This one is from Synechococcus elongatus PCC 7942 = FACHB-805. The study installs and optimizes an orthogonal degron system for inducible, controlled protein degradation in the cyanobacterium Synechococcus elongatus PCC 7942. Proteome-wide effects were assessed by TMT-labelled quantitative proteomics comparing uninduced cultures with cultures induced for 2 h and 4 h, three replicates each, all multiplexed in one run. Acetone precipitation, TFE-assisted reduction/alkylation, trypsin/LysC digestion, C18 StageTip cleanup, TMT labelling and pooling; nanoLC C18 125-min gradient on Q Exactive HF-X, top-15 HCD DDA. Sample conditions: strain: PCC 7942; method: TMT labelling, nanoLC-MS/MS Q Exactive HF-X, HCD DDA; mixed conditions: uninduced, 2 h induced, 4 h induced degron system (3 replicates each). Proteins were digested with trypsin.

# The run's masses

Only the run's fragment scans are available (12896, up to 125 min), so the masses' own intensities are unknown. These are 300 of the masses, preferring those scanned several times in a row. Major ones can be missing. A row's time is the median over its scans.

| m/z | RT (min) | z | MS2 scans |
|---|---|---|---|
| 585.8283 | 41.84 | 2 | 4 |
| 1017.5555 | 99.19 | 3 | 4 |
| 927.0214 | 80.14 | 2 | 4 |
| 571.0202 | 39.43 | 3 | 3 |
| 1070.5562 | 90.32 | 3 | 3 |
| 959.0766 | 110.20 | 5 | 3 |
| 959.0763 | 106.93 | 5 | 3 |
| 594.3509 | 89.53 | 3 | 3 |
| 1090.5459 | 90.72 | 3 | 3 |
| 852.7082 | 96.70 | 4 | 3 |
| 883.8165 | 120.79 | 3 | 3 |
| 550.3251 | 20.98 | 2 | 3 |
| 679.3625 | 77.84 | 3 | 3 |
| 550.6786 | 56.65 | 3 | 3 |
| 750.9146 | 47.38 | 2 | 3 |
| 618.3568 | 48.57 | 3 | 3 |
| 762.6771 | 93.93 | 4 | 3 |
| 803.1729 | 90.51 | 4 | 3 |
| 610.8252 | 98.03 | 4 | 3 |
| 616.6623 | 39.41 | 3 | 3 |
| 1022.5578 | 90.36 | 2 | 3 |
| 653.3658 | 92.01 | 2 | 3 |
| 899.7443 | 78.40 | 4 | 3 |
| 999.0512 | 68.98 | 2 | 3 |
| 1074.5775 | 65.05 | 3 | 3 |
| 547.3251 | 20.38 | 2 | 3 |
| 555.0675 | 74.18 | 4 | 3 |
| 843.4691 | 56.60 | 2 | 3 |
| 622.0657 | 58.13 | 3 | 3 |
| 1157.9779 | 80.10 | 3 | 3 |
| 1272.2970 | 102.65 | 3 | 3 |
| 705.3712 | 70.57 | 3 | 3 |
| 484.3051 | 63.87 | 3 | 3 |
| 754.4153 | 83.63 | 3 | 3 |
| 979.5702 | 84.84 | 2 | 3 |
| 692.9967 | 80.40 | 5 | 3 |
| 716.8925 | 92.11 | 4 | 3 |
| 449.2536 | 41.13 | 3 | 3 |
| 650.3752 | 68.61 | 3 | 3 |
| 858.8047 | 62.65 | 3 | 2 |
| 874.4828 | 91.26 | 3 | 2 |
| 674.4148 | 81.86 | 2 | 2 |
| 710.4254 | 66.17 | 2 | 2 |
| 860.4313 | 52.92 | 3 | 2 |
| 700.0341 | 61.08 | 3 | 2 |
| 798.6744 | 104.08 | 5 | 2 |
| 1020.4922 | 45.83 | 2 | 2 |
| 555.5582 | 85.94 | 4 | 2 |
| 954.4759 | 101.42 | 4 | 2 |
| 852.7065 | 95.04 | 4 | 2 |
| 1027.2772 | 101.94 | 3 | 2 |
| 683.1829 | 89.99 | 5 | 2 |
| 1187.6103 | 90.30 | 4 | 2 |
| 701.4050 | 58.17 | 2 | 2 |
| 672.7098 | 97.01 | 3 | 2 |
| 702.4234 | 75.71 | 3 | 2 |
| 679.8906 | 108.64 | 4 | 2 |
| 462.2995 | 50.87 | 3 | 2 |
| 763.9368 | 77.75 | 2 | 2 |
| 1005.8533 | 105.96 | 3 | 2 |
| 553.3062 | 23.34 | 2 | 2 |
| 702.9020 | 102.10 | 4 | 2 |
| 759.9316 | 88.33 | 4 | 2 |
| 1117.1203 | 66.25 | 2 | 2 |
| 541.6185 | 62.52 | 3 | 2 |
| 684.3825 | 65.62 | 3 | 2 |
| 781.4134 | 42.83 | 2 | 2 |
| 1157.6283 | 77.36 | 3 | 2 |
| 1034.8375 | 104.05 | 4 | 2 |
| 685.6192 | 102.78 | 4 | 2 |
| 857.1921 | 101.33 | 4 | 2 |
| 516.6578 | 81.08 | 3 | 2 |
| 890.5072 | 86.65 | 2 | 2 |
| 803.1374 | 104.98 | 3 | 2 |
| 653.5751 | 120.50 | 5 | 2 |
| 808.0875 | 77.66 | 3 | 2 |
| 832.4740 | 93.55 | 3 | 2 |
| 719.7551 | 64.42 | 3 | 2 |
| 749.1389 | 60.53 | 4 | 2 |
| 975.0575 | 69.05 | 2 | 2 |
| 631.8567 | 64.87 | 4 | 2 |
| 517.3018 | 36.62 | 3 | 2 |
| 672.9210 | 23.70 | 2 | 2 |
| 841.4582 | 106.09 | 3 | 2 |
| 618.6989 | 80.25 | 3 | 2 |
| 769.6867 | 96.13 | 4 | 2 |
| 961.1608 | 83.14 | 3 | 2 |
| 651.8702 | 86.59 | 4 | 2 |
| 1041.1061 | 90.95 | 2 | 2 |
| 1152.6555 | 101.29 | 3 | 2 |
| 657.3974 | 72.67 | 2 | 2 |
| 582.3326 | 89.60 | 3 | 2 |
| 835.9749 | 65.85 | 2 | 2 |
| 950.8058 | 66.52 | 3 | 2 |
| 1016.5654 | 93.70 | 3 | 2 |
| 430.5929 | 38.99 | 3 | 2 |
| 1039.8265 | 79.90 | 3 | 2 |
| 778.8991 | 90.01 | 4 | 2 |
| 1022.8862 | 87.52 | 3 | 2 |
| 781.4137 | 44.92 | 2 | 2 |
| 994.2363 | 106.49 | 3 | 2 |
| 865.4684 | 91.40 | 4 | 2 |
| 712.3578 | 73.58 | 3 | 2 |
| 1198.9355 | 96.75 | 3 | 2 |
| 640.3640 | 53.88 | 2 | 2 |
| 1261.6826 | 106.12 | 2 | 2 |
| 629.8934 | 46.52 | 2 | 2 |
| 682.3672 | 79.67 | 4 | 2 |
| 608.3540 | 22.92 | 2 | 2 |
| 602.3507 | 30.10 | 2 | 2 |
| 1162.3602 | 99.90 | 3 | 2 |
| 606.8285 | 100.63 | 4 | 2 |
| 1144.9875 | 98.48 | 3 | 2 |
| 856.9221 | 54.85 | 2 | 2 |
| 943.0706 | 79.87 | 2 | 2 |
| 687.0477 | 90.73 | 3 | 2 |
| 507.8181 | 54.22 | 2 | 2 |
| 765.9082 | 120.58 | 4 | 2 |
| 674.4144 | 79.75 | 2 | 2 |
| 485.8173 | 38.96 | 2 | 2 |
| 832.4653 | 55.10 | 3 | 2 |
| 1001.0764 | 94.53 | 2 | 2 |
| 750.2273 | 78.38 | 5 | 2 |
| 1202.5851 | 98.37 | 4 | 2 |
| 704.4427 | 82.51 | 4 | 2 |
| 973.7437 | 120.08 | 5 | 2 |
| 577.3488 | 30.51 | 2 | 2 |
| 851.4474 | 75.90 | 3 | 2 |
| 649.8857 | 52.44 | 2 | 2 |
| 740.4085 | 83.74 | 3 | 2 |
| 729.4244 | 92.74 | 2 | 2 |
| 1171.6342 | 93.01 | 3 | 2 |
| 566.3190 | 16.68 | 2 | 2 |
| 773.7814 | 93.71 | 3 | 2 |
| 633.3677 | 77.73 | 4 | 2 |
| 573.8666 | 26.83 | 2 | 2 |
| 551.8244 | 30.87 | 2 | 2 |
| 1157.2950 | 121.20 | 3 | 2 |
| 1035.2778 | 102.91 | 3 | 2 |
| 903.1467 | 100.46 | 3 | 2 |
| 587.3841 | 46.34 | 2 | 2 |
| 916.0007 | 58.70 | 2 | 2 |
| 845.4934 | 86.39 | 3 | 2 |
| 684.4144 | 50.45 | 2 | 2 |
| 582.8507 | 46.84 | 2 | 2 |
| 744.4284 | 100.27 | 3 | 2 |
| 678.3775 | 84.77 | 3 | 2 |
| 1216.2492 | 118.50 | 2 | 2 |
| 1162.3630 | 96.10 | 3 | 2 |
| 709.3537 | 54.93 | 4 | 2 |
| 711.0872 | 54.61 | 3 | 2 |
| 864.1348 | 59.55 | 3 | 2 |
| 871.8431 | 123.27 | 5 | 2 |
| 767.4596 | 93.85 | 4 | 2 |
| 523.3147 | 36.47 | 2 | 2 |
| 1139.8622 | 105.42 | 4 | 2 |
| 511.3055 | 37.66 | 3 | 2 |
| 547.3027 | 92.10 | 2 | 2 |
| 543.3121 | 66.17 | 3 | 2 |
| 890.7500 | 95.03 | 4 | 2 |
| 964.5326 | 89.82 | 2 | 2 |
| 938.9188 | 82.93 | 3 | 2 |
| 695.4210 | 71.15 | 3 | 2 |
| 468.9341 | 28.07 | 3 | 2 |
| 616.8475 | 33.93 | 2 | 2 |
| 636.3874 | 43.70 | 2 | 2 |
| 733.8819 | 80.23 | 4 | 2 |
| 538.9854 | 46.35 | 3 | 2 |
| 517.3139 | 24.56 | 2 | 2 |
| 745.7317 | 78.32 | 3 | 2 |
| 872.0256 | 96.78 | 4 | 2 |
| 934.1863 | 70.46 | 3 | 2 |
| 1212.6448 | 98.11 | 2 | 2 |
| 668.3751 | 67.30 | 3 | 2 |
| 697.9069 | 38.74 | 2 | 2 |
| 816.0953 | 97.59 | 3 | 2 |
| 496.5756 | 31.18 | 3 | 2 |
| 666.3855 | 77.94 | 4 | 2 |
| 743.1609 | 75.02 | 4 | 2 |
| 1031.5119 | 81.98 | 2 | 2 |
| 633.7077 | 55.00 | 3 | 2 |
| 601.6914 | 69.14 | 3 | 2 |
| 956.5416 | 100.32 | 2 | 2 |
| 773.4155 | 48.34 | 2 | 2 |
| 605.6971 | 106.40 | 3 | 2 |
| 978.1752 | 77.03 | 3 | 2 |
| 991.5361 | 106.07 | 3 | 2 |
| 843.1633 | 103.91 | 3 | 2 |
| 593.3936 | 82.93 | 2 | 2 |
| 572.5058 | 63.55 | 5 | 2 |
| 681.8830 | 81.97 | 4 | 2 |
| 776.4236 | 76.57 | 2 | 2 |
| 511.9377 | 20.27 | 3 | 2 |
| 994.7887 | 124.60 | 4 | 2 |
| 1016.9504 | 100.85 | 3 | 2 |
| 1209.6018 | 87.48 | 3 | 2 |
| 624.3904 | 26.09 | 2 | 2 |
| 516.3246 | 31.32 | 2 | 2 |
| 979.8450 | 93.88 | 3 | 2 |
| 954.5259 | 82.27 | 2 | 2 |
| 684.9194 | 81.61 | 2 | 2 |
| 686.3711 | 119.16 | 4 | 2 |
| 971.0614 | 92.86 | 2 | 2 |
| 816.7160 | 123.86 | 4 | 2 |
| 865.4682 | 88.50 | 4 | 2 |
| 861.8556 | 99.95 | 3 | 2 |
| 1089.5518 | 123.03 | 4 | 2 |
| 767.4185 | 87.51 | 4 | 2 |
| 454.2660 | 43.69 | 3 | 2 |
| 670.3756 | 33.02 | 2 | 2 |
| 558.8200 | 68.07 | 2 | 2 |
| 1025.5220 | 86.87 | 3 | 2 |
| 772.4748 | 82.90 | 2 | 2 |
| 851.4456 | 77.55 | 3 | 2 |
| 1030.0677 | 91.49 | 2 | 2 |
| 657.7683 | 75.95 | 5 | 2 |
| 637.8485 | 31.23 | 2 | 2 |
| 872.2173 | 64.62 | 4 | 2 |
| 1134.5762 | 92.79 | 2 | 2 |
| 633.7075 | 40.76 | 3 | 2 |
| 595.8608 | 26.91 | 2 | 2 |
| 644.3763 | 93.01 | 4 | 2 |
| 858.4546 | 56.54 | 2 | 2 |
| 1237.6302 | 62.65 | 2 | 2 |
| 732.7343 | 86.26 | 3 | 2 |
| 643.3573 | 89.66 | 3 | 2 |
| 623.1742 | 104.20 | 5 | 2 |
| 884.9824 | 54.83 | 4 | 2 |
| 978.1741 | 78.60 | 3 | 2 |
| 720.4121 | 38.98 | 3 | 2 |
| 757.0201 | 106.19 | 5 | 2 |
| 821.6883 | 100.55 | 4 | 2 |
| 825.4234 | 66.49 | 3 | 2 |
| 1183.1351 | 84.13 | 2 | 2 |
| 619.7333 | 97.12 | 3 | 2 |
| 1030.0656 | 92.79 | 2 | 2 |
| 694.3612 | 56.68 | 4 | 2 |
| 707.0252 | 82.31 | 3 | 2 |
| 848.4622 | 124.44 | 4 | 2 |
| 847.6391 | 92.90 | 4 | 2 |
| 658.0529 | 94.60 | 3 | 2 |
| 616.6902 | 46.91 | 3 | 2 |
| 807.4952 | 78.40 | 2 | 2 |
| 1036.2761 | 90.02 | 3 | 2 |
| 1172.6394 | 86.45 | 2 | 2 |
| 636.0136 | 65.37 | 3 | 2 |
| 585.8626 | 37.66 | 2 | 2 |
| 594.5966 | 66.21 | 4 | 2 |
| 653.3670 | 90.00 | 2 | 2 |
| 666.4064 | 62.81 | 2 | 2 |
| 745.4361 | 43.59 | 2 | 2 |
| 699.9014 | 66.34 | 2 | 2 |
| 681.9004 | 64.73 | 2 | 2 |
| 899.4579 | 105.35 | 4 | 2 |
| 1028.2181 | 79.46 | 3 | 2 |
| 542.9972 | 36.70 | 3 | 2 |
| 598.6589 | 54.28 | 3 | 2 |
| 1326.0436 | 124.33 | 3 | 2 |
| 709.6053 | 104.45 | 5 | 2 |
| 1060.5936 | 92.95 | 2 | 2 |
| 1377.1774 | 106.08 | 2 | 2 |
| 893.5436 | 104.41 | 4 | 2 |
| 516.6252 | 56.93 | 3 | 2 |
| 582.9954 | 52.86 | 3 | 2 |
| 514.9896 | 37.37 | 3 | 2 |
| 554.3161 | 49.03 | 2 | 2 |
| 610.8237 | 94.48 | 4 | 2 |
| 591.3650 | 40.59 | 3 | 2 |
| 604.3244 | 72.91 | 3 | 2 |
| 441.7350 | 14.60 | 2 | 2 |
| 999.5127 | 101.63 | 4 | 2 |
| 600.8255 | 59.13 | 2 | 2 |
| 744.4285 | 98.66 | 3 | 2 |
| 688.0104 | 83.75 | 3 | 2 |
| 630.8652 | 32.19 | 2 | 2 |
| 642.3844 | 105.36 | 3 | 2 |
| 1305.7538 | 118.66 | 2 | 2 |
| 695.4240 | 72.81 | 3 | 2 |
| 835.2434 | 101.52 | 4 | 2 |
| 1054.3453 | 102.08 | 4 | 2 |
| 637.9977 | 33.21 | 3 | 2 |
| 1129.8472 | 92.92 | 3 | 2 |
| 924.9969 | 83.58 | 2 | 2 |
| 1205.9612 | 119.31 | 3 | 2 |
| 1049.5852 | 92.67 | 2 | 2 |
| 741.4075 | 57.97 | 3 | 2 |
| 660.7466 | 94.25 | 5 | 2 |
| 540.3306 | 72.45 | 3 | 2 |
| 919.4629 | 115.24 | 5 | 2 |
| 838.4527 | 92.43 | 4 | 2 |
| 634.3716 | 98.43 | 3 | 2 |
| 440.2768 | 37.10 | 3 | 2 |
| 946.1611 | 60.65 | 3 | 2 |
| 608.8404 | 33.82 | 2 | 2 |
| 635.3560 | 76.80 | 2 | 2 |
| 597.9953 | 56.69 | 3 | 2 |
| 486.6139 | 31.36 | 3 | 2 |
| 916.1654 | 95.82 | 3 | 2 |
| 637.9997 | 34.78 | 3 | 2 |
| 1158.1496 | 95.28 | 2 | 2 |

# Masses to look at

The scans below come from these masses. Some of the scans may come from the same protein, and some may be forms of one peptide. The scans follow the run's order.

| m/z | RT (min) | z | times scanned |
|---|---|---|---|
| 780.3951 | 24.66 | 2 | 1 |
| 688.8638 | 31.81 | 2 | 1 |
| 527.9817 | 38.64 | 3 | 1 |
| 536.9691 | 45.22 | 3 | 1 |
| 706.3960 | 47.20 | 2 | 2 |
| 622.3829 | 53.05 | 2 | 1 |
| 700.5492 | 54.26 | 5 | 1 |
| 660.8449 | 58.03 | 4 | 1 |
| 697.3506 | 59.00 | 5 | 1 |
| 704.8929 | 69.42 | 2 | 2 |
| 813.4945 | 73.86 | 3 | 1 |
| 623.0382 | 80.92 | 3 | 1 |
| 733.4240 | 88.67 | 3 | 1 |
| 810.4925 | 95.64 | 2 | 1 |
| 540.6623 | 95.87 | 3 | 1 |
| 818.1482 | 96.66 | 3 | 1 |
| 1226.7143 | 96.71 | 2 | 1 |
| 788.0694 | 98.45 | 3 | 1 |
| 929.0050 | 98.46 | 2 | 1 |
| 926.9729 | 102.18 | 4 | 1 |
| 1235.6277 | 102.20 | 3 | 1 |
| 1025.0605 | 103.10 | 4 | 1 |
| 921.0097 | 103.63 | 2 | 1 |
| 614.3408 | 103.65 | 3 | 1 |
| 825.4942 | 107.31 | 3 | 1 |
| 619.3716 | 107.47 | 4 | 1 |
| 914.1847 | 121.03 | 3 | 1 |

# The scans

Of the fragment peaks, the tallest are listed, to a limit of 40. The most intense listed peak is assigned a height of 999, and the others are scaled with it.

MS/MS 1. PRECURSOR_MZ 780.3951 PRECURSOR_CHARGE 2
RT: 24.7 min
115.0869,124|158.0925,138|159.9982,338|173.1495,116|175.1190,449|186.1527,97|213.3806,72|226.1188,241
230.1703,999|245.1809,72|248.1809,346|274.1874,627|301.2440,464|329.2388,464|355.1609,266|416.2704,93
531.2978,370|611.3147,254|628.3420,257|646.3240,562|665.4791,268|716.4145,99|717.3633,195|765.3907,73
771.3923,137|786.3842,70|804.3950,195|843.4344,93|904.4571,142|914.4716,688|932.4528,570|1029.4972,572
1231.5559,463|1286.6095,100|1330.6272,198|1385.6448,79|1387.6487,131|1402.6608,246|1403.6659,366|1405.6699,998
Peak annotations: y1-NH3 = 158.0925, y1 = 175.1190, internal QP = 226.1188, whole tag = 230.1703, y2 = 274.1874, a1 = 301.2440, b1 = 329.2388, internal PQE = 355.1609, b2 = 416.2704, b3 = 531.2978, y5-NH3 = 611.3147, y5 = 628.3420, b4 = 646.3240, b5 = 717.3633, precursor-H2O^2 = 771.3923, b6-H2O = 786.3842, b6 = 804.3950, y7 = 843.4344, a7 = 904.4571, y8 = 914.4716, b7 = 932.4528, b8 = 1029.4972, y11 = 1231.5559, b10 = 1286.6095
Shortlist: {"(+229.16)-VSDDASQPQEVR": "99%"}

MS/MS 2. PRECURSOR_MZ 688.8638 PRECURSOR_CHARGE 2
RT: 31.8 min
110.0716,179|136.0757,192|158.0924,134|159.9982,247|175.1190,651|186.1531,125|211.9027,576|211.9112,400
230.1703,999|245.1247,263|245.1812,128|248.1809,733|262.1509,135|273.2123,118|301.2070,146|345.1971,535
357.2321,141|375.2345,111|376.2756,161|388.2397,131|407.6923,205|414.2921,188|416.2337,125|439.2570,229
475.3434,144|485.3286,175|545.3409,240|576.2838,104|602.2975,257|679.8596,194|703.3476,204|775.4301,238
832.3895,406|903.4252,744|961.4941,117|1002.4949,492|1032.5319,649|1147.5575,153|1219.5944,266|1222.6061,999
Peak annotations: y1-NH3 = 158.0924, y1 = 175.1190, whole tag = 230.1703, y2-NH3 = 245.1247, y2 = 262.1509, b1 = 345.1971, y3 = 375.2345, a2 = 388.2397, b2 = 416.2337, y5 = 545.3409, b4 = 602.2975, precursor-H2O^2 = 679.8596, b5 = 703.3476, y7 = 775.4301, b6 = 832.3895, b7 = 903.4252, y9 = 961.4941, b8 = 1002.4949, y10 = 1032.5319
Shortlist: {"(+229.16)-DAGETEAVISR": "99%"}

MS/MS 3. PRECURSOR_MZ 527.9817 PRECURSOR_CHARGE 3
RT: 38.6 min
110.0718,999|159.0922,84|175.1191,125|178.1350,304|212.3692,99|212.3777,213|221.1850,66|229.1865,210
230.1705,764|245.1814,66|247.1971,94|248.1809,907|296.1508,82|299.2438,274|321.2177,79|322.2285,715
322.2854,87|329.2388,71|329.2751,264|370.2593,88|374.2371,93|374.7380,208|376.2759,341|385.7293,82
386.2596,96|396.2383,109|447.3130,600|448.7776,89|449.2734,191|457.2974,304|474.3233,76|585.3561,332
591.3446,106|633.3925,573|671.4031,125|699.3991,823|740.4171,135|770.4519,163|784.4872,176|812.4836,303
Peak annotations: imm H = 110.0718, imm W = 159.0922, whole tag = 230.1705, b1 = 329.2388, y1 = 376.2759, y4^2 = 385.7293, b2 = 386.2596, y2 = 447.3130, b3 = 457.2974, b4 = 585.3561, y3 = 633.3925, a5 = 671.4031, b5 = 699.3991, y4 = 770.4519, a6 = 784.4872, b6 = 812.4836
Shortlist: {"(+229.16)-VGAQNIHWAK(+229.16)": "99%"}

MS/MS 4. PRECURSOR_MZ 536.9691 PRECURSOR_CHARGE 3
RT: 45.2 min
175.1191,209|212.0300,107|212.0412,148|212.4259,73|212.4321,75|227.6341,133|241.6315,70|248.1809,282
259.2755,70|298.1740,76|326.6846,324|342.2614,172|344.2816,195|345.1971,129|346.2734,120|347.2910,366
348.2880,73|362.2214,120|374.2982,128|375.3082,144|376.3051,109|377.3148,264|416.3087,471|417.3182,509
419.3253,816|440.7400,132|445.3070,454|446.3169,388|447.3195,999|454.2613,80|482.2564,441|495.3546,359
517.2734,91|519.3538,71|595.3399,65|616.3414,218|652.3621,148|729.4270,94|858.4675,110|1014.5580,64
Peak annotations: y1 = 175.1191, b2^2 = 241.6315, b3^2 = 298.1740, b4^2 = 326.6846, b1 = 345.1971, b6^2 = 440.7400, a2 = 454.2613, b2 = 482.2564, y4 = 517.2734, b3 = 595.3399, y5 = 616.3414, b4 = 652.3621, y6 = 729.4270, y7 = 858.4675, y9 = 1014.5580
Shortlist: {"(+229.16)-DHLGVEIVQVDR": "99%"}

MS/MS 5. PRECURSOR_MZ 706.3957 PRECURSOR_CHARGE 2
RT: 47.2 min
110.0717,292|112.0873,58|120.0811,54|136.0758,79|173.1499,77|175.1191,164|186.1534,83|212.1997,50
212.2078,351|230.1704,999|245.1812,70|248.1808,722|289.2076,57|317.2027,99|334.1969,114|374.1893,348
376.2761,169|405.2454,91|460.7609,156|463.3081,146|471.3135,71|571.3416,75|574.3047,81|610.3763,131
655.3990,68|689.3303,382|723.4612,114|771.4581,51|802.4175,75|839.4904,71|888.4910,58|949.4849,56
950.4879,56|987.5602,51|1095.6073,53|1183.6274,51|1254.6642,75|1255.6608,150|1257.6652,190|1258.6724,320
Peak annotations: imm F = 120.0811, whole tag = 230.1704, a1 = 289.2076, b1 = 317.2027, y1 = 376.2761, y2 = 463.3081, b3 = 574.3047, y3 = 610.3763, b4 = 689.3303, y4 = 723.4612, b5 = 802.4175, b6 = 949.4849, b6 M+1 = 950.4879
Shortlist: {"(+229.16)-SQEDIFSK(+229.16)": "99%"}

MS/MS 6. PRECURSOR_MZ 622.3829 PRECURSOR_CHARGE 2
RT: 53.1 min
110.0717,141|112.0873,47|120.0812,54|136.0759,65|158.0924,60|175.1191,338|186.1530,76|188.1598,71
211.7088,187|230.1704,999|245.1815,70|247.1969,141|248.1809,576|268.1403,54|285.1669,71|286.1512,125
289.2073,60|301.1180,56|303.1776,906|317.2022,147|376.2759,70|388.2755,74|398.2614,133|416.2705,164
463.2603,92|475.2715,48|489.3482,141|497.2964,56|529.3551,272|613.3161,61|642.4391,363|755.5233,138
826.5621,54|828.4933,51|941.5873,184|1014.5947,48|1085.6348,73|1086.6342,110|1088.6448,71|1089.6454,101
Peak annotations: imm R-NH3 = 112.0873, y1-NH3 = 158.0924, y1 = 175.1191, whole tag = 230.1704, y2-H2O = 285.1669, y2-NH3 = 286.1512, a1 = 289.2073, y2 = 303.1776, b1 = 317.2022, a2 = 388.2755, b2-H2O = 398.2614, b2 = 416.2705, b3 = 529.3551, b4 = 642.4391, b5 = 755.5233, b6 = 826.5621, y7 = 828.4933, b7 = 941.5873
Shortlist: {"(+229.16)-SVLLIADQR": "99%"}

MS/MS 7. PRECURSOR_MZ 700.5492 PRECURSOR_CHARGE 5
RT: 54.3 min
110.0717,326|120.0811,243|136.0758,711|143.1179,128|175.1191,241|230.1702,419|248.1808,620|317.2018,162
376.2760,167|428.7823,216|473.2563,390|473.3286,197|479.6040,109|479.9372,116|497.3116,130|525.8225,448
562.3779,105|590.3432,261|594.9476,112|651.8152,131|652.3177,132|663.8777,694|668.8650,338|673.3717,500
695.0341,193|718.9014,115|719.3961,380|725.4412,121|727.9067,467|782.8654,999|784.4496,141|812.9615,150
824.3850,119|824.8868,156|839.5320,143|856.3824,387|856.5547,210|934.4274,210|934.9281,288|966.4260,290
Peak annotations: imm H = 110.0717, imm F = 120.0811, imm Y = 136.0758, y1 = 175.1191, whole tag = 230.1702, y5^2 = 428.7823, b3 = 473.2563, y6^2 = 497.3116, y7^2 = 525.8225, y8^2 = 590.3432, b9^2 = 651.8152, b9^2 M+1 = 652.3177, y9^2 = 663.8777, y10-H2O^2 = 718.9014, y10-NH3^2 = 719.3961, y10^2 = 727.9067, b11^2 = 782.8654, y11^2 = 784.4496, y12^2 = 812.9615, y5-NH3 = 839.5320, b12^2 = 856.3824, y5 = 856.5547, b14^2 = 966.4260
Shortlist: {"(+229.16)-GADWQERETFDM(+15.99)YGIQFEGHPNLK(+229.16)R": "99%"}

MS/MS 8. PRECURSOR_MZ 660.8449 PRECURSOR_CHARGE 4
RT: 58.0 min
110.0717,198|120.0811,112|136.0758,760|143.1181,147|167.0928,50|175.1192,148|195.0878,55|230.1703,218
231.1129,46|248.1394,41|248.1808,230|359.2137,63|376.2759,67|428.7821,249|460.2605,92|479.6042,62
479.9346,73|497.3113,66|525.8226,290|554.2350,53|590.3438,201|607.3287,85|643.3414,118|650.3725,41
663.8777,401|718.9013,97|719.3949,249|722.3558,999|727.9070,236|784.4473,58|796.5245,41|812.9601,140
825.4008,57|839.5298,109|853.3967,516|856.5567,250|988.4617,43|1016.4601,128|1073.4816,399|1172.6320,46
Against scan 7, the neutral mass is about 858.36 Da lighter. The peaks in common include scan 7's y5^2, y6^2, y7^2, y8^2, y9^2, y10^2, y11^2 and y12^2.
Peak annotations: imm H = 110.0717, imm F = 120.0811, imm Y = 136.0758, internal GH-CO = 167.0928, y1 = 175.1192, internal GH = 195.0878, whole tag = 230.1703, b1 = 359.2137, y5^2 = 428.7821, b2 = 460.2605, y6^2 = 497.3113, y7^2 = 525.8226, y8^2 = 590.3438, b3 = 607.3287, y9^2 = 663.8777, y10-H2O^2 = 718.9013, y10-NH3^2 = 719.3949, b4 = 722.3558, y10^2 = 727.9070, y11^2 = 784.4473, y12^2 = 812.9601, a5 = 825.4008, y5-NH3 = 839.5298, b5 = 853.3967, y5 = 856.5567, a6 = 988.4617, b6 = 1016.4601, b7 = 1073.4816
Shortlist: {"(+229.16)-ETFDMYGIQFEGHPNLK(+229.16)R": "99%"}

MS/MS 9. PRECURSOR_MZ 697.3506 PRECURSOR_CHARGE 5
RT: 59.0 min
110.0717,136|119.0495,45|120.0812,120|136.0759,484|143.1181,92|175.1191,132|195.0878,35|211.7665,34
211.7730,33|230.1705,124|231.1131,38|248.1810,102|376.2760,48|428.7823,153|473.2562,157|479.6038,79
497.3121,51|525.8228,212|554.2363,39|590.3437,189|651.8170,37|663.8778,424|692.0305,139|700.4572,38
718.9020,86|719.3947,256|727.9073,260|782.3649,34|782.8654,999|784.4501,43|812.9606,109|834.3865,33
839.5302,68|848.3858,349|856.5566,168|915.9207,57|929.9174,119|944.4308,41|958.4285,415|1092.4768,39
Compared with scan 7, the neutral mass is about 15.99 Da lighter. The peaks in common include that scan's y5^2, y6^2, y7^2, y8^2, y9^2, y10^2, y11^2 and y12^2. Moved by the same mass, divided by the ion's charge: scan 7's b12^2 to 848.3858, b14^2 to 958.4285.
Peak annotations: imm H = 110.0717, imm F = 120.0812, imm Y = 136.0759, y1 = 175.1191, internal GH = 195.0878, whole tag = 230.1705, y5^2 = 428.7823, b3 = 473.2562, y6^2 = 497.3121, y7^2 = 525.8228, y8^2 = 590.3437, b9^2 = 651.8170, y9^2 = 663.8778, y10-H2O^2 = 718.9020, y10-NH3^2 = 719.3947, y10^2 = 727.9073, b11^2 = 782.8654, y11^2 = 784.4501, y12^2 = 812.9606, y5-NH3 = 839.5302, b12^2 = 848.3858, y5 = 856.5566, b13^2 = 929.9174, b14^2 = 958.4285
Shortlist: {"(+229.16)-GADWQERETFDMYGIQFEGHPNLK(+229.16)R": "99%"}

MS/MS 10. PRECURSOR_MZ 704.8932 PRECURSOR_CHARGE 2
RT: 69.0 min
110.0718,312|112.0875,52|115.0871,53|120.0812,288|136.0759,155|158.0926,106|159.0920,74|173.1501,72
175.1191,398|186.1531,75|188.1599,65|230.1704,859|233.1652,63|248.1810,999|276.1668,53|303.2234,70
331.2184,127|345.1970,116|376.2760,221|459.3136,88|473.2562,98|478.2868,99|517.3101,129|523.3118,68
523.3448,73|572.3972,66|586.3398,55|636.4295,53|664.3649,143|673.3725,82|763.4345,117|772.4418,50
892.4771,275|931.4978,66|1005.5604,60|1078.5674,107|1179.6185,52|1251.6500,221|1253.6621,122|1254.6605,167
Peak annotations: imm R-NH3 = 112.0875, imm F = 120.0812, y1-NH3 = 158.0926, imm W = 159.0920, y1 = 175.1191, whole tag = 230.1704, y2 = 276.1668, a1 = 303.2234, b1 = 331.2184, b2 = 478.2868, y4 = 517.3101, b3 = 664.3649, b4 = 763.4345, b5 = 892.4771, y7 = 931.4978, b6 = 1005.5604, y8 = 1078.5674
Shortlist: {"(+229.16)-TFWVELQTR": "99%"}
Likely co-fragmented peptide: (+229.16)-DQLSVIFK(+229.16), 2+, precursor 704.43. Ions: y1 = 376.2760, b2 = 473.2562, y2 = 523.3448, b3 = 586.3398, y3 = 636.4295, b4 = 673.3725, b5 = 772.4418

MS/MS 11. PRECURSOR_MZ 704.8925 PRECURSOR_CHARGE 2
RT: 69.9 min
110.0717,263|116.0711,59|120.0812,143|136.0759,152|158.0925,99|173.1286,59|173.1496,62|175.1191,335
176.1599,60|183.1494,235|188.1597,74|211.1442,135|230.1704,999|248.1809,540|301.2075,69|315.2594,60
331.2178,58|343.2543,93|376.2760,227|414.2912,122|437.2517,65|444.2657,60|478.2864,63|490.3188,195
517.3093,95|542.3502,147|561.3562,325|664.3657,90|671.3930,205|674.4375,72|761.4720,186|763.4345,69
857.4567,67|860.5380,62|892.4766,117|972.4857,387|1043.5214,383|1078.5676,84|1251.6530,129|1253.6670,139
The same precursor as scan 10. Recurring here: scan 10's b1, b2, b3, b4, b5, y1, y4 and y8.
Peak annotations: imm F = 120.0812, y1-NH3 = 158.0925, y1 = 175.1191, whole tag = 230.1704, b1 = 331.2178, b2 = 478.2864, y4 = 517.3093, b3 = 664.3657, b4 = 763.4345, b5 = 892.4766, y8 = 1078.5676
Shortlist: {"(+229.16)-TFWVELQTR": "99%"}
Likely co-fragmented peptide: (+229.16)-ALQEADDAPIVSLANK(+229.16), 3+, precursor 705.07. Ions: y1 = 376.2760, b2 = 414.2912, y2 = 490.3188, b3 = 542.3502, y3 = 561.3562, b4 = 671.3930, y4 = 674.4375, y5 = 761.4720, b6 = 857.4567, y6 = 860.5380, b7 = 972.4857, b8 = 1043.5214

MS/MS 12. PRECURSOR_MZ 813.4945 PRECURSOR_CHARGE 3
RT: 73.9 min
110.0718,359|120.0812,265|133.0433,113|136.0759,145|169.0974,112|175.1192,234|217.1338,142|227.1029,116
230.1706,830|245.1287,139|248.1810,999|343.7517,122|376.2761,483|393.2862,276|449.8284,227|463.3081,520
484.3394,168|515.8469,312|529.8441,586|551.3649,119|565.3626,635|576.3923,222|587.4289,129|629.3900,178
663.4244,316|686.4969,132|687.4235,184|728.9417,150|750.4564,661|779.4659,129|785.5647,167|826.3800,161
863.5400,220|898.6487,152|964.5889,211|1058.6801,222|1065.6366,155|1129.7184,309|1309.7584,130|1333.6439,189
Peak annotations: imm F = 120.0812, imm C(cam) = 133.0433, internal AP = 169.0974, internal PF-CO = 217.1338, whole tag = 230.1706, internal PF = 245.1287, b2^2 = 343.7517, y1 = 376.2761, b3^2 = 393.2862, b4^2 = 449.8284, y2 = 463.3081, b5^2 = 529.8441, b6^2 = 565.3626, y3 = 576.3923, b1 = 587.4289, y4 = 663.4244, b2 = 686.4969, b8^2 = 687.4235, b9-H2O^2 = 728.9417, y5 = 750.4564, b10-H2O^2 = 779.4659, b3 = 785.5647, y6 = 863.5400, b4 = 898.6487, y7 = 964.5889, b5 = 1058.6801, y8 = 1065.6366, b6 = 1129.7184, y10 = 1309.7584
Shortlist: {"(+229.16)-K(+229.16)VVLC(+57.02)APFTTLSSLSK(+229.16)": "99%"}

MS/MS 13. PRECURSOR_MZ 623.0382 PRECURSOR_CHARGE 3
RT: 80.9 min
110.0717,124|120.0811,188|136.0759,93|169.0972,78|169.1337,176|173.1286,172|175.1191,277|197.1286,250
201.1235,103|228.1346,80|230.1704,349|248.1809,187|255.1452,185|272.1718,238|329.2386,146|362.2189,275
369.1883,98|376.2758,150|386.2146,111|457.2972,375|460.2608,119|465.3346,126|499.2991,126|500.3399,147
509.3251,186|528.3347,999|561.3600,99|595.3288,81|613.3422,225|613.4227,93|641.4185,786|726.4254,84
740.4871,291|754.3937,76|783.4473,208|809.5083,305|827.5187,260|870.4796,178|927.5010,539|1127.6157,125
Peak annotations: internal SL-CO = 173.1286, y1 = 175.1191, internal SL = 201.1235, internal LN = 228.1346, whole tag = 230.1704, y2-NH3 = 255.1452, y2 = 272.1718, b1 = 329.2386, y3-NH3 = 369.1883, y3 = 386.2146, b2 = 457.2972, y4 = 499.2991, a3 = 500.3399, b3 = 528.3347, y5 = 613.3422, a4 = 613.4227, b4 = 641.4185, y6 = 726.4254, b5 = 740.4871, y7 = 783.4473, b6-H2O = 809.5083, b6 = 827.5187, y8 = 870.4796, y9 = 927.5010, y11 = 1127.6157
Shortlist: {"(+229.16)-VQALVSLGSGLNLNPR": "99%"}

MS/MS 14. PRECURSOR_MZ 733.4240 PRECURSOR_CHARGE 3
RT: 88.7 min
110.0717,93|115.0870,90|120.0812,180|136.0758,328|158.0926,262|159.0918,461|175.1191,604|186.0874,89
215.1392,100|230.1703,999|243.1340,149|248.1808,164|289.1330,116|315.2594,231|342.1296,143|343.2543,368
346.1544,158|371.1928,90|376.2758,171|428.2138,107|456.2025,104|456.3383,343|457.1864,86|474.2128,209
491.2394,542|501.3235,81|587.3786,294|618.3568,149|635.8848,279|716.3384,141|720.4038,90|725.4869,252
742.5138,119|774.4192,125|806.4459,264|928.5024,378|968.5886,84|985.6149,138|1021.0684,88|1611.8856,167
Peak annotations: imm W = 159.0918, whole tag = 230.1703, a1 = 315.2594, internal PED = 342.1296, b1 = 343.2543, y1 = 376.2758, b2 = 456.3383, b3 = 587.3786, y8^2 = 635.8848, y4-NH3 = 725.4869, y4 = 742.5138, y11^2 = 806.4459, b6 = 928.5024, y6-NH3 = 968.5886, y6 = 985.6149, y11 = 1611.8856
Shortlist: {"(+229.16)-ILMPEDWVGWPLRK(+229.16)": "99%"}

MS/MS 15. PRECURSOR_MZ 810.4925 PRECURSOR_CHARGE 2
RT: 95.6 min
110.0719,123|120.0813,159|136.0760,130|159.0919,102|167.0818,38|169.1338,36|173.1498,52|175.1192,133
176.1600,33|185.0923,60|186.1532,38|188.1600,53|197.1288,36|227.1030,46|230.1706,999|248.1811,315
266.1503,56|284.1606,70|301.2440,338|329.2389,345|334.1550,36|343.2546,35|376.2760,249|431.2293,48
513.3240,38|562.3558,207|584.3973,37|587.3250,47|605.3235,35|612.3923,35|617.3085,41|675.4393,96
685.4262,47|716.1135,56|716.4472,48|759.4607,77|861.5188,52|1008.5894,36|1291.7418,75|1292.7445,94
Peak annotations: imm F = 120.0813, imm W = 159.0919, whole tag = 230.1706, internal PSV-H2O = 266.1503, internal PSV = 284.1606, a1 = 301.2440, b1 = 329.2389, y1 = 376.2760, internal PSVF = 431.2293, b3 = 513.3240, y2 = 562.3558, a4 = 584.3973, b4 = 612.3923, internal PSVFW = 617.3085, y3 = 675.4393, b5 = 759.4607, y4 = 861.5188, y5 = 1008.5894, y8 = 1291.7418, y8 M+1 = 1292.7445
Shortlist: {"(+229.16)-VPSVFWIWK(+229.16)": "99%"}

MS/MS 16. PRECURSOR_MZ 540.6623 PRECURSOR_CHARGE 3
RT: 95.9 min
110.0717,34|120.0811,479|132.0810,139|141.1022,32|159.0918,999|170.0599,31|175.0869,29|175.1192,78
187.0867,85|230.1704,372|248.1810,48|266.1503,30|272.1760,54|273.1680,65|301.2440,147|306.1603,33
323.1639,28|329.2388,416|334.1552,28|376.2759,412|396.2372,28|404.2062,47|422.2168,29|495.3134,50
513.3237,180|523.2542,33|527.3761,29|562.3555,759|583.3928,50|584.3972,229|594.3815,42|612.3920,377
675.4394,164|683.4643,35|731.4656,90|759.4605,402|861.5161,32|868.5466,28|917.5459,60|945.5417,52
The same neutral mass as scan 15, at another charge and at about the same time. The peaks in common include that scan's b1, b3, b4, b5, y1, y2, y3 and y4.
Peak annotations: imm F = 120.0811, imm W = 159.0918, whole tag = 230.1704, y2-NH3^2 = 273.1680, a1 = 301.2440, internal FW-CO = 306.1603, b1 = 329.2388, internal FW = 334.1552, y1 = 376.2759, b3-H2O = 495.3134, b3 = 513.3237, y2 = 562.3555, a4 = 584.3972, b4-H2O = 594.3815, b4 = 612.3920, y3 = 675.4394, a5 = 731.4656, b5 = 759.4605, y4 = 861.5161, a6 = 917.5459, b6 = 945.5417
Shortlist: {"(+229.16)-VPSVFWIWK(+229.16)": "99%"}

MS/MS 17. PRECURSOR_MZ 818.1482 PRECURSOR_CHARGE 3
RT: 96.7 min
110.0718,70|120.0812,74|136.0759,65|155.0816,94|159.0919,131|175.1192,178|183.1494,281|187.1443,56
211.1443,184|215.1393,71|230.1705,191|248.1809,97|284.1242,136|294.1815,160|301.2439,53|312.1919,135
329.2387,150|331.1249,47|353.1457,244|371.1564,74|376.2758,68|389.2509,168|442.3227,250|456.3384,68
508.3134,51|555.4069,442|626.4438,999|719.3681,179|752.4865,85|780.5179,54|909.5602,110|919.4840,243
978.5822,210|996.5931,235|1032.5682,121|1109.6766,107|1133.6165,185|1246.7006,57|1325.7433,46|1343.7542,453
Peak annotations: internal PG = 155.0816, y1 = 175.1192, internal IP-CO = 183.1494, internal LT-CO = 187.1443, internal IP = 211.1443, internal LT = 215.1393, whole tag = 230.1705, internal PGE = 284.1242, internal PLT-H2O = 294.1815, a1 = 301.2439, internal PLT = 312.1919, b1 = 329.2387, internal SQD = 331.1249, internal PGES = 371.1564, y3 = 389.2509, b2 = 442.3227, b3 = 555.4069, b4 = 626.4438, y6 = 719.3681, b6 = 780.5179, b7 = 909.5602, y8 = 919.4840, b8-H2O = 978.5822, b8 = 996.5931, y9 = 1032.5682, b9 = 1109.6766, y10 = 1133.6165, y11 = 1246.7006, y12-H2O = 1325.7433, y12 = 1343.7542
Shortlist: {"(+229.16)-VLLAPGESIPLTLTVSQDLTR": "99%"}

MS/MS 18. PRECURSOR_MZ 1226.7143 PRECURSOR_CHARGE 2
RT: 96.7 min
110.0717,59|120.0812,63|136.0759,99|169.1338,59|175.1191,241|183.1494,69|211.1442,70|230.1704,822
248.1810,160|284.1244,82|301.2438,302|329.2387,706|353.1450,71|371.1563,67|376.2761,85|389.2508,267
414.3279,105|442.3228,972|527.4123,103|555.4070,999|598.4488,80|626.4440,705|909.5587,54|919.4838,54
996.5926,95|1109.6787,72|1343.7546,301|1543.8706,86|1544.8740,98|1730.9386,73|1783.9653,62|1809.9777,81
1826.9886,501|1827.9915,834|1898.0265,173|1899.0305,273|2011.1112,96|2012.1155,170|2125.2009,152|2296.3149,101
Same neutral mass as scan 17, at another charge and at about the same time. The peaks in common include that scan's b4, b7, b8, b9, y1, y3, y8 and y12.
Peak annotations: y1 = 175.1191, internal IP-CO = 183.1494, internal IP = 211.1442, whole tag = 230.1704, internal PGE = 284.1244, a1 = 301.2438, b1 = 329.2387, internal PGES = 371.1563, y3 = 389.2508, a2 = 414.3279, b2 = 442.3228, a3 = 527.4123, b3 = 555.4070, a4 = 598.4488, b4 = 626.4440, b7 = 909.5587, y8 = 919.4838, b8 = 996.5926, b9 = 1109.6787, y12 = 1343.7546, y14 = 1543.8706, y14 M+1 = 1544.8740, y17 = 1826.9886, y17 M+1 = 1827.9915, y18 = 1898.0265, y18 M+1 = 1899.0305, y19 = 2011.1112, y19 M+1 = 2012.1155
Shortlist: {"(+229.16)-VLLAPGESIPLTLTVSQDLTR": "99%"}

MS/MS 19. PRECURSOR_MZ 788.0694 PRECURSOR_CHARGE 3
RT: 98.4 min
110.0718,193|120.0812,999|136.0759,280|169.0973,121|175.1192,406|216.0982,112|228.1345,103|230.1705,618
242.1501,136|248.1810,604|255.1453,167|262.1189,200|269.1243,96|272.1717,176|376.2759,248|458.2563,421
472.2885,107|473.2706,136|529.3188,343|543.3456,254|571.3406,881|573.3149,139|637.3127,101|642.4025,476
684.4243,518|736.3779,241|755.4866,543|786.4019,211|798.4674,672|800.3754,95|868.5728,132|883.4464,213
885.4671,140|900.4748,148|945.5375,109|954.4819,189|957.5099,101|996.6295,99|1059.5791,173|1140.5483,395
Peak annotations: imm F = 120.0812, imm Y = 136.0759, y1 = 175.1192, internal NL = 228.1345, whole tag = 230.1705, y2-NH3 = 255.1453, internal NF = 262.1189, y2 = 272.1717, b3 = 458.2563, a4 = 543.3456, b4 = 571.3406, y5-CH4SO = 573.3149, y5 = 637.3127, b5 = 684.4243, y6-CH4SO = 736.3779, b6 = 798.4674, y6 = 800.3754, y7-CH4SO = 883.4464, b7 = 945.5375, y8-CH4SO = 954.4819, b8 = 1059.5791, y10-CH4SO = 1140.5483
Shortlist: {"(+229.16)-GGNLLNFNVGEAFYAFM(+15.99)PR": "99%"}

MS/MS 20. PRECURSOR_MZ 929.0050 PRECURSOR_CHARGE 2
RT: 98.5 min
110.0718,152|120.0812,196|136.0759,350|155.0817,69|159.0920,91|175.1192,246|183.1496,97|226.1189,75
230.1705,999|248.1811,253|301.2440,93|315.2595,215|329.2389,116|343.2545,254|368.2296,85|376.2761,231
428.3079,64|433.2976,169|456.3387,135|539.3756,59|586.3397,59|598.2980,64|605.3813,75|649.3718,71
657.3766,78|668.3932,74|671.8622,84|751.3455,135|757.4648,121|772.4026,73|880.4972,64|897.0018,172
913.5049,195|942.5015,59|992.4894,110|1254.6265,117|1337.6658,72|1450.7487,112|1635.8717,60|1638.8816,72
Peak annotations: imm W = 159.0920, y1 = 175.1192, whole tag = 230.1705, a1 = 315.2595, b1 = 343.2545, y3-NH3 = 368.2296, b2 = 456.3387, b3-CH4SO = 539.3756, b6-CH4SO = 880.4972, precursor-CH4SO^2 = 897.0018, y7 = 913.5049, y10 = 1254.6265, y11-CH4SO = 1337.6658, y12-CH4SO = 1450.7487
Shortlist: {"(+229.16)-ILM(+15.99)PEDWVGWPLR": "90%"}

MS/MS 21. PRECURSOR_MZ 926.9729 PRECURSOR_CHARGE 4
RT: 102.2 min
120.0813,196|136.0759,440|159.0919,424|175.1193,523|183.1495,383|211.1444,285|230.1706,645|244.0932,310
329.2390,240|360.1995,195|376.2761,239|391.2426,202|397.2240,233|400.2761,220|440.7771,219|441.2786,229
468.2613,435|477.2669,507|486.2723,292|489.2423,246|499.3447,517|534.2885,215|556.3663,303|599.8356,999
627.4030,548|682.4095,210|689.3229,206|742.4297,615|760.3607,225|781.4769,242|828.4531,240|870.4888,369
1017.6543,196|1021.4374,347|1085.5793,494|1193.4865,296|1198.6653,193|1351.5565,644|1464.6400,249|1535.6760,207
Peak annotations: imm Y = 136.0759, imm W = 159.0919, y1 = 175.1193, internal PI-CO = 183.1495, internal PI = 211.1444, whole tag = 230.1706, internal DQ = 244.0932, y3 = 360.1995, internal PIW = 397.2240, b2 = 400.2761, internal PIWA = 468.2613, y4 = 489.2423, b3 = 499.3447, b4 = 556.3663, b5 = 627.4030, y6 = 689.3229, b6 = 742.4297, y7 = 760.3607, b7 = 870.4888, y9 = 1021.4374, b9 = 1085.5793, y11 = 1193.4865, b10 = 1198.6653, y13 = 1351.5565, y14 = 1464.6400, y15 = 1535.6760
Shortlist: {"(+229.16)-GLVGADQTNLVIAYEPIWAIGTGDTC(+57.02)AAEEANR": "99%"}

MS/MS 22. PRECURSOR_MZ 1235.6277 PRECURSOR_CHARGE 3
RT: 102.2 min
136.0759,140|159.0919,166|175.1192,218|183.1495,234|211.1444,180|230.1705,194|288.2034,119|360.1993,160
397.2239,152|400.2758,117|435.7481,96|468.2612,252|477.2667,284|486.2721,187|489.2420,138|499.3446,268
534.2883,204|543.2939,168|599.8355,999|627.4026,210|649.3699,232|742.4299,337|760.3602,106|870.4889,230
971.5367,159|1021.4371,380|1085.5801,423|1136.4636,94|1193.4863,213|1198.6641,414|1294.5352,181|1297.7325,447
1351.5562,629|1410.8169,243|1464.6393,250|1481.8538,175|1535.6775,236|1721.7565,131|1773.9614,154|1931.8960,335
Same neutral mass as scan 21, in a different charge state and at about the same time. The peaks in common include scan 21's y3, y4, y7, y9, y11, y13, y14 and y15.
Peak annotations: imm Y = 136.0759, imm W = 159.0919, y1 = 175.1192, internal PI-CO = 183.1495, internal PI = 211.1444, whole tag = 230.1705, y3 = 360.1993, internal PIW = 397.2239, b2 = 400.2758, internal PIWA = 468.2612, y4 = 489.2420, b3 = 499.3446, b5 = 627.4026, b6 = 742.4299, y7 = 760.3602, b7 = 870.4889, b8 = 971.5367, y9 = 1021.4371, b9 = 1085.5801, y10 = 1136.4636, y11 = 1193.4863, b10 = 1198.6641, y12 = 1294.5352, b11 = 1297.7325, y13 = 1351.5562, b12 = 1410.8169, y14 = 1464.6393, b13 = 1481.8538, y15 = 1535.6775, y16 = 1721.7565, b15 = 1773.9614, y18 = 1931.8960
Shortlist: {"(+229.16)-GLVGADQTNLVIAYEPIWAIGTGDTC(+57.02)AAEEANR": "99%"}

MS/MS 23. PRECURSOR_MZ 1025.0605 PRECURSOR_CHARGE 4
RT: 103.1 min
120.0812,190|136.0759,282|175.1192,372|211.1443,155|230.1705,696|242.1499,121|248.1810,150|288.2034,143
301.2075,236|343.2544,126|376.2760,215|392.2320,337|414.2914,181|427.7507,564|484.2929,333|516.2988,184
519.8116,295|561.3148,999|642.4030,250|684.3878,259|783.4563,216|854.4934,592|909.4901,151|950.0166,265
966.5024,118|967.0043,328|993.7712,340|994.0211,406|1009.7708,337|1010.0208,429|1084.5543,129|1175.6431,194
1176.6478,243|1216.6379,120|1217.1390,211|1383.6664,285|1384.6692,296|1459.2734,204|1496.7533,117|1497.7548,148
Peak annotations: imm F = 120.0812, y1 = 175.1192, whole tag = 230.1705, internal AVA = 242.1499, b3 = 516.2988, y5 = 561.3148, b5 = 684.3878, b6 = 783.4563, b7 = 854.4934, y10 = 1084.5543, y13 = 1383.6664, y13 M+1 = 1384.6692, y14 = 1496.7533, y14 M+1 = 1497.7548
Shortlist: {"(+229.16)-NTAPAVAIAALQAQSQGEDPLLLVLPSDHSIADPAAFR": "60%"}

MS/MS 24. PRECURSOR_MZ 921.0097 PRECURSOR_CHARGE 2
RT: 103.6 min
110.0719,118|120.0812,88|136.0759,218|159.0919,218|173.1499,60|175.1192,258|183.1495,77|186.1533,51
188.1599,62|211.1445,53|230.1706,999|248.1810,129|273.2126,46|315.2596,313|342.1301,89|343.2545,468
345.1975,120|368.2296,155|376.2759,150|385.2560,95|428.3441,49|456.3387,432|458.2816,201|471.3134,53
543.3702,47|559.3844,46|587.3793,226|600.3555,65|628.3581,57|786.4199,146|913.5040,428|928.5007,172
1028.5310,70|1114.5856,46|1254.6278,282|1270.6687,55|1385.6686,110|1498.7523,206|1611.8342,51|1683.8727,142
Relative to scan 20, this peptide measures about 15.99 Da lighter. The peaks in common include scan 20's b1, b2, y1, y7 and y10.
Peak annotations: imm W = 159.0919, y1 = 175.1192, internal PL-CO = 183.1495, internal PL = 211.1445, whole tag = 230.1706, a1 = 315.2596, internal PED = 342.1301, b1 = 343.2545, y3-NH3 = 368.2296, y3 = 385.2560, a2 = 428.3441, b2 = 456.3387, a3 = 559.3844, b3 = 587.3793, y5 = 628.3581, y7 = 913.5040, b6 = 928.5007, y8 = 1028.5310, b7 = 1114.5856, y10 = 1254.6278, b9 = 1270.6687, y11 = 1385.6686, y12 = 1498.7523
Shortlist: {"(+229.16)-ILMPEDWVGWPLR": "99%"}

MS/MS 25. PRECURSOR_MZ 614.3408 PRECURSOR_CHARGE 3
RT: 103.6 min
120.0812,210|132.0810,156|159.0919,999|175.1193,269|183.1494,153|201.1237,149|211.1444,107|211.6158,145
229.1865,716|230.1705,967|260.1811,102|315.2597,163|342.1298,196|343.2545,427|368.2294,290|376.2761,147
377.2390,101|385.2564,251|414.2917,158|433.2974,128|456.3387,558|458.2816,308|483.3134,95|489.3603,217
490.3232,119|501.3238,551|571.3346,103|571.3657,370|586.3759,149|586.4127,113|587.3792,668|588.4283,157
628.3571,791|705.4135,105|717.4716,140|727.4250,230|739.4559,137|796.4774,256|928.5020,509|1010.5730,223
The same neutral mass as scan 24, in a different charge state and at about the same time. The peaks in common include that scan's b1, b2, b3, b6, y1, y3 and y5.
Peak annotations: imm W = 159.0919, y1 = 175.1193, internal PL-CO = 183.1494, internal PL = 211.1444, whole tag = 230.1705, a1 = 315.2597, internal PED = 342.1298, b1 = 343.2545, y3-NH3 = 368.2294, y3 = 385.2564, b2 = 456.3387, y4 = 571.3346, b3 = 587.3792, y5 = 628.3571, y6 = 727.4250, b6 = 928.5020
Shortlist: {"(+229.16)-ILMPEDWVGWPLR": "99%"}

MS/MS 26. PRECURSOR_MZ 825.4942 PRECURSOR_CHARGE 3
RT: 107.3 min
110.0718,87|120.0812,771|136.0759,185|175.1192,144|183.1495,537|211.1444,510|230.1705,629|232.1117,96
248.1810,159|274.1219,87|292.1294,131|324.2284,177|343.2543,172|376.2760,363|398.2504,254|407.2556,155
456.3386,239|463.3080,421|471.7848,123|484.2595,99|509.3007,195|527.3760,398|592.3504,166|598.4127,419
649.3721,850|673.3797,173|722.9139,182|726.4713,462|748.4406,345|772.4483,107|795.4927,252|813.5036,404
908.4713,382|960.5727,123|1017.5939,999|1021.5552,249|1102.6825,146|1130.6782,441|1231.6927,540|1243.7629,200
Peak annotations: imm F = 120.0812, internal LP-CO = 183.1495, internal LP = 211.1444, whole tag = 230.1705, internal LC(+57.02) = 274.1219, internal SFG = 292.1294, internal LLP = 324.2284, b1 = 343.2543, y1 = 376.2760, b2 = 456.3386, y2 = 463.3080, internal PILC(+57.02) = 484.2595, b3 = 527.3760, y3 = 592.3504, b4 = 598.4127, y4 = 649.3721, b5 = 726.4713, y5 = 748.4406, b6-H2O = 795.4927, b6 = 813.5036, y6 = 908.4713, b7 = 960.5727, b8 = 1017.5939, y7 = 1021.5552, a9 = 1102.6825, b9 = 1130.6782, y9 = 1231.6927, b10 = 1243.7629
Shortlist: {"(+229.16)-LLAAQSFGLLPILC(+57.02)VGESK(+229.16)": "90%"}

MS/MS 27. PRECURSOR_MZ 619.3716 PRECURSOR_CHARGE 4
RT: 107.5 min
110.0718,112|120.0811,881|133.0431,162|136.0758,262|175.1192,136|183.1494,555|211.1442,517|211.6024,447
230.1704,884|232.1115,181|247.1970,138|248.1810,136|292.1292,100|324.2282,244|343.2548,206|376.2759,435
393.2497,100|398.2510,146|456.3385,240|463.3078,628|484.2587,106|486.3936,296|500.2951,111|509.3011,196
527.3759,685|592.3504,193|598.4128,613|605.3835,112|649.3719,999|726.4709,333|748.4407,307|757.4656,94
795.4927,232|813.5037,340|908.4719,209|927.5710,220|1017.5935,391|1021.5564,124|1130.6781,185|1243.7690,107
The same neutral mass as scan 26, at another charge and at about the same time. The peaks in common include scan 26's b10, y1, y2, y3, y4, y5, y6 and y7.
Peak annotations: imm F = 120.0811, imm C(cam) = 133.0431, internal LP-CO = 183.1494, internal LP = 211.1442, whole tag = 230.1704, internal SFG = 292.1292, internal LLP = 324.2282, b1 = 343.2548, y1 = 376.2759, b2 = 456.3385, y2 = 463.3078, internal PILC(+57.02) = 484.2587, b3 = 527.3759, y3 = 592.3504, b4 = 598.4128, y4 = 649.3719, b5 = 726.4709, y5 = 748.4407, b6-H2O = 795.4927, b6 = 813.5037, y6 = 908.4719, b8 = 1017.5935, y7 = 1021.5564, b9 = 1130.6781, b10 = 1243.7690
Shortlist: {"(+229.16)-LLAAQSFGLLPILC(+57.02)VGESK(+229.16)": "99%"}

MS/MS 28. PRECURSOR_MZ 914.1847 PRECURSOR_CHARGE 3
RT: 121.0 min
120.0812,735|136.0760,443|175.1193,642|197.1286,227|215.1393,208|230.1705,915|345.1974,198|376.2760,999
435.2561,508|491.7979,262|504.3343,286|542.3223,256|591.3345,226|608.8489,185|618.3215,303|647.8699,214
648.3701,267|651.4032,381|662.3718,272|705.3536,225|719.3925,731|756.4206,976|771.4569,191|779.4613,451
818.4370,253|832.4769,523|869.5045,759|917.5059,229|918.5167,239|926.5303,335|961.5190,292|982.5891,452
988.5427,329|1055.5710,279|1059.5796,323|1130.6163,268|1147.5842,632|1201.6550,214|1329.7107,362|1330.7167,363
Peak annotations: y1 = 175.1193, whole tag = 230.1705, y6 = 618.3215, y7 = 705.3536, b6 = 756.4206, y8 = 818.4370, b7 = 869.5045, y9 = 917.5059, y9 M+1 = 918.5167, b8 = 982.5891, y10 = 988.5427, y11 = 1059.5796, y12 = 1130.6163, y13 = 1201.6550, y15 = 1329.7107, y15 M+1 = 1330.7167
Shortlist: {"(+229.16)-GANLGNILTGTAVGAAAAAVISGLTGDR": "90%"}
Likely co-fragmented peptide: (+229.16)-DVFAGIEADLGEQIEFGAFQK(+229.16), 3+, precursor 914.83. Ions: y1 = 376.2760, y2 = 504.3343, b3 = 591.3345, y3 = 651.4032, b4 = 662.3718, b5 = 719.3925, y5 = 779.4613, b6 = 832.4769, y6 = 926.5303, b7 = 961.5190, y7 = 1055.5710, b9 = 1147.5842

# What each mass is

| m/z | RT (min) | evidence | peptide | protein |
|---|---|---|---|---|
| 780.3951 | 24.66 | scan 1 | (+229.16)-VSDDASQPQEVR | ndhJ |
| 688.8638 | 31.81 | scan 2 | (+229.16)-DAGETEAVISR | tpiA |
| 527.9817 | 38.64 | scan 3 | (+229.16)-VGAQNIHWAK(+229.16) | tpiA |
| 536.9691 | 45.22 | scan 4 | (+229.16)-DHLGVEIVQVDR | ndhJ |
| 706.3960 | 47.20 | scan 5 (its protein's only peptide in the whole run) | (+229.16)-SQEDIFSK(+229.16) | acpP (rests on one peptide) |
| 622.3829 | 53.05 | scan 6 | (+229.16)-SVLLIADQR | TPM domain-containing protein (Q31P99) |
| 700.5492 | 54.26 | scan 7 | (+229.16)-GADWQERETFDM(+15.99)YGIQFEGHPNLK(+229.16)R | ndhJ |
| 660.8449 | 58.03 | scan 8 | (+229.16)-ETFDMYGIQFEGHPNLK(+229.16)R | ndhJ |
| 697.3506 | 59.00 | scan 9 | (+229.16)-GADWQERETFDMYGIQFEGHPNLK(+229.16)R | ndhJ |
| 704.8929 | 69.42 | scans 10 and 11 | (+229.16)-TFWVELQTR | TPM domain-containing protein (Q31P99) |
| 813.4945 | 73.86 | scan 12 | (+229.16)-K(+229.16)VVLC(+57.02)APFTTLSSLSK(+229.16) | tpiA |
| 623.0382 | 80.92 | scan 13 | (+229.16)-VQALVSLGSGLNLNPR | SLH domain-containing protein (Q8GMR4) |
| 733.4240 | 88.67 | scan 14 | (+229.16)-ILMPEDWVGWPLRK(+229.16) | ndhJ |
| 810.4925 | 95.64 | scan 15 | (+229.16)-VPSVFWIWK(+229.16) | ndhJ |
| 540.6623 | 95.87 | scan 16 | (+229.16)-VPSVFWIWK(+229.16) | ndhJ |
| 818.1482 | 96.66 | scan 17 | (+229.16)-VLLAPGESIPLTLTVSQDLTR | SLH domain-containing protein (Q8GMR4) |
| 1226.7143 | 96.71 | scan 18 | (+229.16)-VLLAPGESIPLTLTVSQDLTR | SLH domain-containing protein (Q8GMR4) |
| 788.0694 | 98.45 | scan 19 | (+229.16)-GGNLLNFNVGEAFYAFM(+15.99)PR | TPM domain-containing protein (Q31P99) |
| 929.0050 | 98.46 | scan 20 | (+229.16)-ILM(+15.99)PEDWVGWPLR | ndhJ |
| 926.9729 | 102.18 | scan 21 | (+229.16)-GLVGADQTNLVIAYEPIWAIGTGDTC(+57.02)AAEEANR | tpiA |
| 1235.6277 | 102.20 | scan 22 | (+229.16)-GLVGADQTNLVIAYEPIWAIGTGDTC(+57.02)AAEEANR | tpiA |
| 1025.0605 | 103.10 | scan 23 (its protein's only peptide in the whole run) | (+229.16)-NTAPAVAIAALQAQSQGEDPLLLVLPSDHSIADPAAFR (uncertain) | mannose-1-phosphate guanylyltransferase (Q31MT1), if the peptide is right (rests on one peptide) |
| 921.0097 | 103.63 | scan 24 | (+229.16)-ILMPEDWVGWPLR | ndhJ |
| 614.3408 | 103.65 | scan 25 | (+229.16)-ILMPEDWVGWPLR | ndhJ |
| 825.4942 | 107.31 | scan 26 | (+229.16)-LLAAQSFGLLPILC(+57.02)VGESK(+229.16) | tpiA |
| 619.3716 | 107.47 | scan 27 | (+229.16)-LLAAQSFGLLPILC(+57.02)VGESK(+229.16) | tpiA |
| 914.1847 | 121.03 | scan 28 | (+229.16)-GANLGNILTGTAVGAAAAAVISGLTGDR | SLH domain-containing protein (Q8GMR4) |

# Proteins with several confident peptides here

- Scans 1, 4, 7, 8, 9, 14, 15, 16, 20, 24 and 25: 7 peptides of NAD(P)H-quinone oxidoreductase subunit J (ndhJ, Q31P07). These scans cover residues 36-47, 88-99 and 111-158 of its 172 residues.
- Scans 2, 3, 12, 21, 22, 26 and 27: 5 peptides of Triosephosphate isomerase (tpiA, Q31NS8). These scans cover residues 59-74, 83-92, 135-153, 157-167 and 172-204 of its 263 residues.
- Scans 6, 10, 11 and 19: 3 peptides of TPM domain-containing protein (Synpcc7942_1090, Q31P99). These scans cover residues 95-131 of its 265 residues.
- Scans 13, 17, 18 and 28: 3 peptides of SLH domain-containing protein (sek0027, Q8GMR4). These scans cover residues 136-151, 258-278 and 338-365 of its 413 residues.